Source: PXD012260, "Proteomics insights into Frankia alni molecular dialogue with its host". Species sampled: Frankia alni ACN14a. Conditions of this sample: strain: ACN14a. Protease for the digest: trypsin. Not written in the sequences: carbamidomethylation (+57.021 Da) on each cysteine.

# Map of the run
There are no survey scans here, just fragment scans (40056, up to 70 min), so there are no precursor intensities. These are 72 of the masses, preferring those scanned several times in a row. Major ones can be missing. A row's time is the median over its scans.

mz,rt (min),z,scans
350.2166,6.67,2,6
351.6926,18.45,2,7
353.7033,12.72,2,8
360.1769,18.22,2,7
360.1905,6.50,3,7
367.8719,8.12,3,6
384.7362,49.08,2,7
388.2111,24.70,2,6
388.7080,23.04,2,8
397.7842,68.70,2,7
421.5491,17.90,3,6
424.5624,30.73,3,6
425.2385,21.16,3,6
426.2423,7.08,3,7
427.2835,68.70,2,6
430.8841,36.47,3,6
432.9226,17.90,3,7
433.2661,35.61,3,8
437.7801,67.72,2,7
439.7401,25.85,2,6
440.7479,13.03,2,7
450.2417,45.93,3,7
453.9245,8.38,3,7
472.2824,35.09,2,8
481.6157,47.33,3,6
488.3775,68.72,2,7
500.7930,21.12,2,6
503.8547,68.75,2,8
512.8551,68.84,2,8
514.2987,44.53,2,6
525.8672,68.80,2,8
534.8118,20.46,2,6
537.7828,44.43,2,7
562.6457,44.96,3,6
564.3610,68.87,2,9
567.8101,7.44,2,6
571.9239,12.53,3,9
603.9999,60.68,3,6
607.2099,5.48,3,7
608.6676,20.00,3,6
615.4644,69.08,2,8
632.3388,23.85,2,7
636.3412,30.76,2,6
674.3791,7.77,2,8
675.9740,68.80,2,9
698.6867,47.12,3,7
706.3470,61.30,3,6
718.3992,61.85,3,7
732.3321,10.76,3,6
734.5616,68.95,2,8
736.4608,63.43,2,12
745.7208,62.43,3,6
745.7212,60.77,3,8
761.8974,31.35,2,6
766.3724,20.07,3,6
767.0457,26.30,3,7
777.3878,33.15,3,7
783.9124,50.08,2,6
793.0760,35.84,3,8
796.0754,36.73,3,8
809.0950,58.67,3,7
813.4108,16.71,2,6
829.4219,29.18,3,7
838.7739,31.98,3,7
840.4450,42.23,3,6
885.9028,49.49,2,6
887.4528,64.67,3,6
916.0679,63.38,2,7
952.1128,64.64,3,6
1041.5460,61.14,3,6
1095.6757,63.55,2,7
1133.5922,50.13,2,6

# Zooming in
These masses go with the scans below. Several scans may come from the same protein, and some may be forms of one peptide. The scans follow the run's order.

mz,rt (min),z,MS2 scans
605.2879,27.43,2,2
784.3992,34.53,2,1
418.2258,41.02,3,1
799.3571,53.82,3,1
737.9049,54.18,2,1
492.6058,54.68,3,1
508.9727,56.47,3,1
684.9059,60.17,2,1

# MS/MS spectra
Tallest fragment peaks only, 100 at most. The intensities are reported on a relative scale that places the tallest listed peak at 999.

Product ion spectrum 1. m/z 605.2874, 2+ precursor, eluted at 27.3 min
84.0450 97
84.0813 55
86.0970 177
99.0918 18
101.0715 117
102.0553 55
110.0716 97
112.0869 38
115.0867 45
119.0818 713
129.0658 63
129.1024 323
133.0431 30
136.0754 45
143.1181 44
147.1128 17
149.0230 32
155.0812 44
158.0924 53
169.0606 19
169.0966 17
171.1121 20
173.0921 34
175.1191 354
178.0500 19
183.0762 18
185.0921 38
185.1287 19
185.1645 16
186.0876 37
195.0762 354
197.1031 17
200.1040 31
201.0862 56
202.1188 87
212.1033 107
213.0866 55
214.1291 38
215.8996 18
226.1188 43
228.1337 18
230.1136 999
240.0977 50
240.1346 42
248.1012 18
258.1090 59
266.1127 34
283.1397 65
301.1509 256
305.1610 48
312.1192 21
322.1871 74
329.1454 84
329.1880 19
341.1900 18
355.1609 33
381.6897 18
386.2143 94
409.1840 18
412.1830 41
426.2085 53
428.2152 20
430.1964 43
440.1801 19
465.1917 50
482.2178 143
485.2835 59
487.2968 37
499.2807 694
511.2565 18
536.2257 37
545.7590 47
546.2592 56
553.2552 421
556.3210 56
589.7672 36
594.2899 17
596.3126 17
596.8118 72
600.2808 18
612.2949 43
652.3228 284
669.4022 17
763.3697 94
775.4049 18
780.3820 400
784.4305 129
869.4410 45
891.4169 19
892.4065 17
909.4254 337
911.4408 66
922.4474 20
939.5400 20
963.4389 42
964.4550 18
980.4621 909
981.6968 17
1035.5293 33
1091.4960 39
What each peak is:
ion	m/z
y1	175.1191
y2	322.1871
y3	482.2178
y4	553.2552
y5	652.3228
y6	780.3820
y7	909.4254
y8	980.4621
b2	230.1136
b3	301.1509
b4	430.1964
y1-NH3	158.0924
y2-NH3	305.1610
y3-NH3	465.1917
y4-NH3	536.2257
y7-H2O	891.4169
y7-NH3	892.4065
y8-NH3	963.4389
y9-NH3	1091.4960
y9-H2O++	545.7590
b2-H2O	212.1033
b2-NH3	213.0866
b3-H2O	283.1397
b4-H2O	412.1830
a2	202.1188
int(VA-CO)	143.1181
int(VA)	171.1121
int(AE-CO)	173.0921
int(AE-H2O)	183.0762
int(QA)	200.1040
int(AE)	201.0862
int(QV)	228.1337
int(EQ-H2O)	240.0977
int(EQ)	258.1090
int(QAE)	329.1454
int(AEQV)	428.2152
immonium E-H2O	84.0450
immonium Q	101.0715
immonium E	102.0553
immonium R-NH3	112.0869
immonium C(cam)	133.0431
y9-H2O++ isotope	546.2592
Assignment: TQAEQVACFR
Posterior probability: 99%
Not ruled out: n/a
Protein: Methyltransferase (Partial match) (FRAAL5043, Q0RFQ8)

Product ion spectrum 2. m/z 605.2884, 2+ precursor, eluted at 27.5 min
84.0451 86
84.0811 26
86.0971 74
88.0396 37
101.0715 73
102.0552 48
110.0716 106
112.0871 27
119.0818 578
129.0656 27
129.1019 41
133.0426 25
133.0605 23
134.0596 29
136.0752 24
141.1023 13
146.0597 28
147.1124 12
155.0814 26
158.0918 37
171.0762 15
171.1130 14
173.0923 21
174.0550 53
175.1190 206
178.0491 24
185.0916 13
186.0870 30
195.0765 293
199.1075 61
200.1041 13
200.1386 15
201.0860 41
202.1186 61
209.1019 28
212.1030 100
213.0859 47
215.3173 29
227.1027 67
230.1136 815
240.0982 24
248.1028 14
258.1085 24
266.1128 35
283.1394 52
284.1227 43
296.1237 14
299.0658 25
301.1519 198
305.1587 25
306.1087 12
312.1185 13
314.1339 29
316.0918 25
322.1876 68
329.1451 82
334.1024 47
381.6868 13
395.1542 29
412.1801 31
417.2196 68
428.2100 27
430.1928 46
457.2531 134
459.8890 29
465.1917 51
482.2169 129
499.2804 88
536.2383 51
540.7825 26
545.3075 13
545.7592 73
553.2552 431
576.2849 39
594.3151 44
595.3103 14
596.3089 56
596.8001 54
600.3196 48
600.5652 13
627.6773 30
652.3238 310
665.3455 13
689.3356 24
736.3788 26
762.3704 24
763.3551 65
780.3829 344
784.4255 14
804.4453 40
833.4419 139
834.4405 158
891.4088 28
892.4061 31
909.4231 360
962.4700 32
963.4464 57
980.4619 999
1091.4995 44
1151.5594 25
The same precursor as scan 1 and at about the same time. Shared peaks include that scan's y1, y2, y3, y4, y5, y6, y7 and y8.
What each peak is:
ion	m/z
y1	175.1190
y2	322.1876
y3	482.2169
y4	553.2552
y5	652.3238
y6	780.3829
y7	909.4231
y8	980.4619
b2	230.1136
b3	301.1519
b4	430.1928
y1-NH3	158.0918
y2-NH3	305.1587
y3-NH3	465.1917
y6-NH3	763.3551
y7-H2O	891.4088
y7-NH3	892.4061
y9-NH3	1091.4995
y9-H2O++	545.7592
b2-H2O	212.1030
b2-NH3	213.0859
b3-H2O	283.1394
b3-NH3	284.1227
b4-H2O	412.1801
a2	202.1186
int(VA)	171.1130
int(AE-CO)	173.0923
int(QA)	200.1041
int(AE)	201.0860
int(EQ-H2O)	240.0982
int(EQ)	258.1085
int(QAE)	329.1451
immonium E-H2O	84.0451
immonium Q	101.0715
immonium E	102.0552
immonium R-NH3	112.0871
immonium C(cam)	133.0426
Assignment: TQAEQVACFR
Posterior probability: 99%
Not ruled out: n/a
Protein: Methyltransferase (Partial match) (FRAAL5043, Q0RFQ8)

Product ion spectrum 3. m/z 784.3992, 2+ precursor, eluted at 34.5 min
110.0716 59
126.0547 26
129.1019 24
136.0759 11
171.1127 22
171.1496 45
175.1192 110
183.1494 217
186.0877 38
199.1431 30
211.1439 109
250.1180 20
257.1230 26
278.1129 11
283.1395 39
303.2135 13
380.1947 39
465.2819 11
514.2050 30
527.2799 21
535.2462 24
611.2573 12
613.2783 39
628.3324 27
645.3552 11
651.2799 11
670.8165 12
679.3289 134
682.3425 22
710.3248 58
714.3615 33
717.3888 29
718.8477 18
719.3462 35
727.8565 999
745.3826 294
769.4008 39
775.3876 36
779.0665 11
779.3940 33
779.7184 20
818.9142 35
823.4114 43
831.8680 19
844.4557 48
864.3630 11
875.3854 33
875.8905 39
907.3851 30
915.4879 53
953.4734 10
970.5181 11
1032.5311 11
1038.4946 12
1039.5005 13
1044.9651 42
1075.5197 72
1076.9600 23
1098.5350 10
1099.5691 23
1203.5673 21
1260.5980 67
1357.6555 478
What each peak is:
ion	m/z
y1	175.1192
y5	535.2462
y7	745.3826
y8	844.4557
y9	915.4879
y10	1075.5197
y11	1203.5673
y12	1260.5980
y13	1357.6555
y13++	679.3289
y14++	727.8565
b2	211.1439
b8	823.4114
y13-NH3++	670.8165
y14-H2O++	718.8477
y14-NH3++	719.3462
a2	183.1494
parent-H2O++	775.3876
int(AV)	171.1127
int(GQ)	186.0877
int(PGQ)	283.1395
int(PPGQ)	380.1947
int(PGQCA)	514.2050
int(PPGQCA)	611.2573
int(PGQCAV)	613.2783
Assignment: LPPGQCAVPISTGDR
Posterior probability: 99%
Not ruled out: n/a
Protein: Methyltransferase (Partial match) (FRAAL5043, Q0RFQ8)

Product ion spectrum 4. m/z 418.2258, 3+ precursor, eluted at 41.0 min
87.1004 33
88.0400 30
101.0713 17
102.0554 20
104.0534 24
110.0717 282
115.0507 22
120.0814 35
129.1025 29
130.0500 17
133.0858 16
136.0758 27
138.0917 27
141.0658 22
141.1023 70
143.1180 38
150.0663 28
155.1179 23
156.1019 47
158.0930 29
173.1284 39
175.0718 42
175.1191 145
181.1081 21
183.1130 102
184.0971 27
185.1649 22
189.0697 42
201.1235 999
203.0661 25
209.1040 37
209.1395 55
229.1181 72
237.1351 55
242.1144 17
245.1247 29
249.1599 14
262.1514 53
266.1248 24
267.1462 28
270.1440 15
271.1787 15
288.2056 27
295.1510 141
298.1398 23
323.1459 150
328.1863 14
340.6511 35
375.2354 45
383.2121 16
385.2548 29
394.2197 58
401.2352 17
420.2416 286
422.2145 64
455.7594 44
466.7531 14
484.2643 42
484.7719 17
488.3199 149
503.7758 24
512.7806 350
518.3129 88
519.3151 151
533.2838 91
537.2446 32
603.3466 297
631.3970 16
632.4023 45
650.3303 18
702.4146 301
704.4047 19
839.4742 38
What each peak is:
ion	m/z
y1	175.1191
y2	262.1514
y3	375.2354
y4	488.3199
y5	603.3466
y6	702.4146
y7	839.4742
y7++	420.2416
y8++	455.7594
y10++	512.7806
b2	229.1181
b7	650.3303
y1-NH3	158.0930
y2-NH3	245.1247
y10-H2O++	503.7758
a1	88.0400
a2	201.1235
int(GG)	115.0507
int(AH-CO)	181.1081
int(AH)	209.1040
int(HV-CO)	209.1395
int(HV)	237.1351
int(GAH)	266.1248
int(GGAH)	323.1459
int(VDL)	328.1863
immonium H	110.0717
Assignment: DLGGAHVDLLSR
Posterior probability: 99%
Not ruled out: n/a
Protein: Phospho-2-dehydro-3-deoxyheptonate aldolase (aroF, Q0RFL9)

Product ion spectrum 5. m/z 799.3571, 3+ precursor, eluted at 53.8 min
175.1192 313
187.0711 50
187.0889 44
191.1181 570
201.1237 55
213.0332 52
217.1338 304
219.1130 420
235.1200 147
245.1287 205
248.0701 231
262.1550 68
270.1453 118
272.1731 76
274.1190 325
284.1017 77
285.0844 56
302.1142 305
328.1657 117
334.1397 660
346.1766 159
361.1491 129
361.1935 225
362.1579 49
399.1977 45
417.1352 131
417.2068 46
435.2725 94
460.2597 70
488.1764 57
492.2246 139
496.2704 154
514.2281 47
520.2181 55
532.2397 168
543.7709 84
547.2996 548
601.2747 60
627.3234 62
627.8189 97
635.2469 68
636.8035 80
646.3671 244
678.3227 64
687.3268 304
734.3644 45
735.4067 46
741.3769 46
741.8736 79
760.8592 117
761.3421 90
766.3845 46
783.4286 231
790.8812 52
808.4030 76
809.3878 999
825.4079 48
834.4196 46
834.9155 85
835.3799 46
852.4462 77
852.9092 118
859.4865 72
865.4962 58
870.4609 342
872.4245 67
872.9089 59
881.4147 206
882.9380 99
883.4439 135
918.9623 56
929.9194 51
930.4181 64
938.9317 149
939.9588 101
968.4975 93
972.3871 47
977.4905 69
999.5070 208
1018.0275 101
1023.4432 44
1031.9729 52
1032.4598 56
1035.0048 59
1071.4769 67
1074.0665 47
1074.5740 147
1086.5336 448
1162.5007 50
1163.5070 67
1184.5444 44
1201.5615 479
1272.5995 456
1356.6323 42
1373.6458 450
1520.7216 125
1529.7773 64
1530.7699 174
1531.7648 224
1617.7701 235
What each peak is:
ion	m/z
y1	175.1192
y4	547.2996
y5	646.3671
y6	783.4286
y7	870.4609
y8	999.5070
y9	1086.5336
y9++	543.7709
y10	1201.5615
y11	1272.5995
y11++	636.8035
y12	1373.6458
y12++	687.3268
y13	1520.7216
y13++	760.8592
y14	1617.7701
y14++	809.3878
y15++	852.9092
y16++	881.4147
y17++	938.9317
y18++	1031.9729
b2	219.1130
b3	334.1397
b4	520.2181
b5	635.2469
y7-H2O	852.4462
y10-NH3	1184.5444
y12-NH3	1356.6323
y12-H2O++	678.3227
y16-NH3++	872.9089
y17-H2O++	929.9194
y17-NH3++	930.4181
a2	191.1181
a4	492.2246
int(AD)	187.0711
int(PF-CO)	217.1338
int(PF)	245.1287
int(DW-CO)	274.1190
int(DW)	302.1142
int(PFT-H2O)	328.1657
int(PFT)	346.1766
int(ADWD)	488.1764
int(PFTAD)	532.2397
Assignment: FADWDGSPFTADSESHVSVWR
Posterior probability: 99%
Not ruled out: n/a
Protein: Methyltransferase (Partial match) (FRAAL5043, Q0RFQ8)

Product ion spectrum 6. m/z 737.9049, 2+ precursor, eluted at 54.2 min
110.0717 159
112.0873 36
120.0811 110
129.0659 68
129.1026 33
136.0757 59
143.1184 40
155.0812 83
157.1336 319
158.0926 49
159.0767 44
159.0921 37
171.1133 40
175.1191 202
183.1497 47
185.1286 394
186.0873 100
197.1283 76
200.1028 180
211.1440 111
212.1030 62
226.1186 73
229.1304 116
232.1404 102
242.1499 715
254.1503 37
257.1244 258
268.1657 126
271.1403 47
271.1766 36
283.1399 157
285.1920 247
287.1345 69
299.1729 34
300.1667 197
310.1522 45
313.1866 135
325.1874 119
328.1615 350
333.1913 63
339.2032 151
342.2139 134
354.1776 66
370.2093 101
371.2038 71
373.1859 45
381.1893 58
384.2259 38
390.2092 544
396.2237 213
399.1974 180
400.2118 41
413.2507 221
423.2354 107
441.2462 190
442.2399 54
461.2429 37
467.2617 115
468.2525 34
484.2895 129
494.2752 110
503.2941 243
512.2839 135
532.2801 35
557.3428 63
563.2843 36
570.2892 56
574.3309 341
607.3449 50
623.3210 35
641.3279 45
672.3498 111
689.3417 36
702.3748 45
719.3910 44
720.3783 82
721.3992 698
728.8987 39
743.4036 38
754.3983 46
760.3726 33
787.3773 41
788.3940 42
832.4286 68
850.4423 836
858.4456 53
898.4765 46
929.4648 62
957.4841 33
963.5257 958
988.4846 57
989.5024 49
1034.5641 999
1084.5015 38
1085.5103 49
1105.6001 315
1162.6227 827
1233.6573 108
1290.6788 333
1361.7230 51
What each peak is:
ion	m/z
y1	175.1191
y2	232.1404
y3	333.1913
y4	390.2092
y5	503.2941
y6	574.3309
y7	721.3992
y8	850.4423
y9	963.5257
y10	1034.5641
y11	1105.6001
y12	1162.6227
y13	1233.6573
y14	1290.6788
y15	1361.7230
b2	185.1286
b3	242.1499
b4	313.1866
b5	370.2093
b6	441.2462
b7	512.2839
y1-NH3	158.0926
y4-NH3	373.1859
y8-H2O	832.4286
b6-H2O	423.2354
b7-H2O	494.2752
a2	157.1336
a4	285.1920
a5	342.2139
a6	413.2507
a7	484.2895
parent-H2O++	728.8987
int(AG)	129.0659
int(IG-CO)	143.1184
int(GT)	159.0767
int(IG)	171.1133
int(GAG)	186.0873
int(AGA)	200.1028
int(AGAG)	257.1244
int(AGAA)	271.1403
int(ALEF)	461.2429
immonium R-NH3	112.0873
immonium F	120.0811
Assignment: LAGAGAALEFAIGTGR
Posterior probability: 99%
Not ruled out: n/a
Protein: Methyltransferase (Partial match) (FRAAL5043, Q0RFQ8)

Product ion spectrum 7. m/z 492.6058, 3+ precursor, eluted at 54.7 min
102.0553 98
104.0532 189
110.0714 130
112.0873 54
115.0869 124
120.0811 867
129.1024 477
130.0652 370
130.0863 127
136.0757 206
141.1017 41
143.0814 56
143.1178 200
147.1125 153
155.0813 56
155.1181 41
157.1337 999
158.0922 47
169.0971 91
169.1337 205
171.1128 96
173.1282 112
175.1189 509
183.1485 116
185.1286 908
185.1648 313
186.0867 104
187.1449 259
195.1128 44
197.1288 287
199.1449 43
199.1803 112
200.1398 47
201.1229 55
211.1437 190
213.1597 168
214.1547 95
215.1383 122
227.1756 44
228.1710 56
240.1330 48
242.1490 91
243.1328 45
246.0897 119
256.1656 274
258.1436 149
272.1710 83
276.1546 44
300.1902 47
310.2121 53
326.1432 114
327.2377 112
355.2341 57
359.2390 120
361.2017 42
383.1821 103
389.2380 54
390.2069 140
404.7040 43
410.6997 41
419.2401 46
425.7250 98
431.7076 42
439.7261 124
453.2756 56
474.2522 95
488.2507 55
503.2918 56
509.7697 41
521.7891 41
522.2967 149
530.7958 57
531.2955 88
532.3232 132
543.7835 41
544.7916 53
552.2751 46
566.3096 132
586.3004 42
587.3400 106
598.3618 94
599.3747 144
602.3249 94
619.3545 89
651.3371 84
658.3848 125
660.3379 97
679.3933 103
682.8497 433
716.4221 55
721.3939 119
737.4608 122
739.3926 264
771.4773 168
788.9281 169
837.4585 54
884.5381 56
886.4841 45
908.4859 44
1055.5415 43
What each peak is:
ion	m/z
y1	175.1189
y4	390.2069
y5	503.2918
y7	721.3939
y7++	361.2017
y8++	425.7250
b2	185.1286
b3	242.1490
y1-NH3	158.0922
y11-NH3++	544.7916
a2	157.1337
a3	214.1547
int(GAG)	186.0867
int(AAL)	256.1656
immonium E	102.0553
immonium R-NH3	112.0873
immonium F	120.0811
Assignment: LAGAGAALEFAIGTGR as its M+1 isotope
Posterior probability: 55%
Not ruled out: n/a
Protein: Methyltransferase (Partial match) (FRAAL5043, Q0RFQ8), if the peptide is right

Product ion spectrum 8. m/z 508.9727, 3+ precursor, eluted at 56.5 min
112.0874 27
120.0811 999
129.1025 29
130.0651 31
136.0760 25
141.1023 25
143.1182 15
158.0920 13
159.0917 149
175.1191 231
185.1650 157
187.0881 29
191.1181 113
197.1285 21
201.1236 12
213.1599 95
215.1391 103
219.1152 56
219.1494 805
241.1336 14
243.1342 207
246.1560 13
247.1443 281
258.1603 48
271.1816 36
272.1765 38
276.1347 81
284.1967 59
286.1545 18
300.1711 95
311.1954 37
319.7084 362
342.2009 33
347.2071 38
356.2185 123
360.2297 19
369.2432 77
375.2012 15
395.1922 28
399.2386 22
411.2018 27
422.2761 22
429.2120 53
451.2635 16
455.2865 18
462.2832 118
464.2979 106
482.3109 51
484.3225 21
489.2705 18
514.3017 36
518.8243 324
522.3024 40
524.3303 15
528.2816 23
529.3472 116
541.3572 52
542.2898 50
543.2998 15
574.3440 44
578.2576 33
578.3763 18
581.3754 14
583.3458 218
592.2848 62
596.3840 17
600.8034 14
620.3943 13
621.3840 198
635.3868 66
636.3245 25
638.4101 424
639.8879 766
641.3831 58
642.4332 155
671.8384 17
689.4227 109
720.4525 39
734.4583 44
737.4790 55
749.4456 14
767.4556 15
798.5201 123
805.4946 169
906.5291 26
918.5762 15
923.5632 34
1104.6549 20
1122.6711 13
What each peak is:
ion	m/z
y1	175.1191
y4	541.3572
y4++	271.1816
y5	638.4101
y5++	319.7084
y6	737.4790
y6++	369.2432
y7	923.5632
y7++	462.2832
y8++	518.8243
y9++	583.3458
y10++	639.8879
y11++	689.4227
b2	247.1443
b3	360.2297
b4	489.2705
y1-NH3	158.0920
y4-NH3	524.3303
y5-NH3	621.3840
y5-NH3++	311.1954
y6-NH3	720.4525
y7-NH3	906.5291
y9-H2O++	574.3440
a2	219.1494
int(VL-CO)	185.1650
int(VP)	197.1285
int(VL)	213.1599
int(LE-CO)	215.1391
int(LE)	243.1342
int(WV-CO)	258.1603
int(LW-CO)	272.1765
int(WV)	286.1545
int(LW)	300.1711
int(VLE)	342.2009
int(LEL)	356.2185
int(LWV)	399.2386
int(ELW-H2O)	411.2018
int(ELW)	429.2120
int(VLEL)	455.2865
int(PPIR)	464.2979
int(ELWV)	528.2816
immonium R-NH3	112.0874
immonium F	120.0811
immonium W	159.0917
Assignment: FVLELWVPPIRR
Posterior probability: 99%
Not ruled out: n/a
Protein: Methyltransferase (Partial match) (FRAAL5043, Q0RFQ8)
Likely co-fragmented peptide: AFGVIGLLAR [z=2] - b2 219.1152, y2 246.1560, b3 276.1347, b4 375.2012, y5 529.3472, y6 642.4332, y8 798.5201

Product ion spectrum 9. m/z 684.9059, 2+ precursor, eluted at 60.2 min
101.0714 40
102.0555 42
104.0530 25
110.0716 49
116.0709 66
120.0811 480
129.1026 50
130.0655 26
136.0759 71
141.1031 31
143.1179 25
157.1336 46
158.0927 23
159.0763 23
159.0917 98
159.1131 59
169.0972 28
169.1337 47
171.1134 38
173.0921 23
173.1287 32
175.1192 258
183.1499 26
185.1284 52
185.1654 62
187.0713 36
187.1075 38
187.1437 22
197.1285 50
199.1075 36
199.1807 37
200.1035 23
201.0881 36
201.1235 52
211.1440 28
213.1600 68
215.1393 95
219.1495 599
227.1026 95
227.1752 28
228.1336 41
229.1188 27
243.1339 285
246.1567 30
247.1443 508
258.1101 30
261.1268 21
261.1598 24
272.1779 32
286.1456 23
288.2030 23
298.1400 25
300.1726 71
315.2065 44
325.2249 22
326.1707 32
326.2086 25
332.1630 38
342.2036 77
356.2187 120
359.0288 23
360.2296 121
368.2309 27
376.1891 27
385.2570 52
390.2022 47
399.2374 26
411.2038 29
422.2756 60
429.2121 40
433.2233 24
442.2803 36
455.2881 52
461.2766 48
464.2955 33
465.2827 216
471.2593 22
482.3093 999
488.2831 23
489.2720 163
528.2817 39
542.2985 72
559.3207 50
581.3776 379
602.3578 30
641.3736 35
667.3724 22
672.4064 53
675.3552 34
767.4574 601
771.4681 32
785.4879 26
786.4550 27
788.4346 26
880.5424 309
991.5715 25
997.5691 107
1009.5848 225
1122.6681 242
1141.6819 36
Against scan 8, this peptide measures about 156.10 Da lighter. The peaks in common include that scan's b2, b3, b4 and y1. Moved by the same mass: that scan's y4 to 385.2570 (y3 here), y5 to 482.3093 (y4 here), y6 to 581.3776 (y5 here), y7 to 767.4574 (y6 here).
What each peak is:
ion	m/z
y1	175.1192
y2	288.2030
y3	385.2570
y4	482.3093
y5	581.3776
y6	767.4574
y7	880.5424
y8	1009.5848
y9	1122.6681
b2	247.1443
b3	360.2296
b4	489.2720
b5	602.3578
b6	788.4346
y1-NH3	158.0927
y3-NH3	368.2309
y4-H2O	464.2955
y4-NH3	465.2827
y8-H2O	991.5715
b4-H2O	471.2593
a2	219.1495
a4	461.2766
int(VP-CO)	169.1337
int(PI-CO)	183.1499
int(VL-CO)	185.1654
int(VP)	197.1285
int(PI)	211.1440
int(VL)	213.1600
int(LE-CO)	215.1393
int(LE)	243.1339
int(LW-CO)	272.1779
int(LW)	300.1726
int(VLE)	342.2036
int(LEL)	356.2187
int(LWV)	399.2374
int(ELW-H2O)	411.2038
int(ELW)	429.2121
int(VLEL)	455.2881
int(ELWV)	528.2817
int(LELW)	542.2985
immonium E	102.0555
immonium F	120.0811
immonium W	159.0917
Assignment: FVLELWVPPIR
Posterior probability: 99%
Not ruled out: n/a
Protein: Methyltransferase (Partial match) (FRAAL5043, Q0RFQ8)

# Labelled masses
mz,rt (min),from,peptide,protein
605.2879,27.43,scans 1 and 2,TQAEQVACFR,Methyltransferase (Partial match) (Q0RFQ8)
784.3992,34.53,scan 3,LPPGQCAVPISTGDR,Methyltransferase (Partial match) (Q0RFQ8)
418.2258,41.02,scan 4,DLGGAHVDLLSR,aroF
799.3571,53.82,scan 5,FADWDGSPFTADSESHVSVWR,Methyltransferase (Partial match) (Q0RFQ8)
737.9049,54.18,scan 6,LAGAGAALEFAIGTGR,Methyltransferase (Partial match) (Q0RFQ8)
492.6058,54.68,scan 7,LAGAGAALEFAIGTGR as its M+1 isotope (uncertain),"Methyltransferase (Partial match) (Q0RFQ8), if the peptide is right"
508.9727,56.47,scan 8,FVLELWVPPIRR,Methyltransferase (Partial match) (Q0RFQ8)
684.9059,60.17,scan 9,FVLELWVPPIR,Methyltransferase (Partial match) (Q0RFQ8)

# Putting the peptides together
- Scans 1, 2, 3, 5, 6, 8 and 9: 6 peptides of Methyltransferase (Partial match) (FRAAL5043, Q0RFQ8). These scans cover residues 99-114, 179-188, 200-226 and 283-303 of its 312 residues. Scan 7 may belong here too.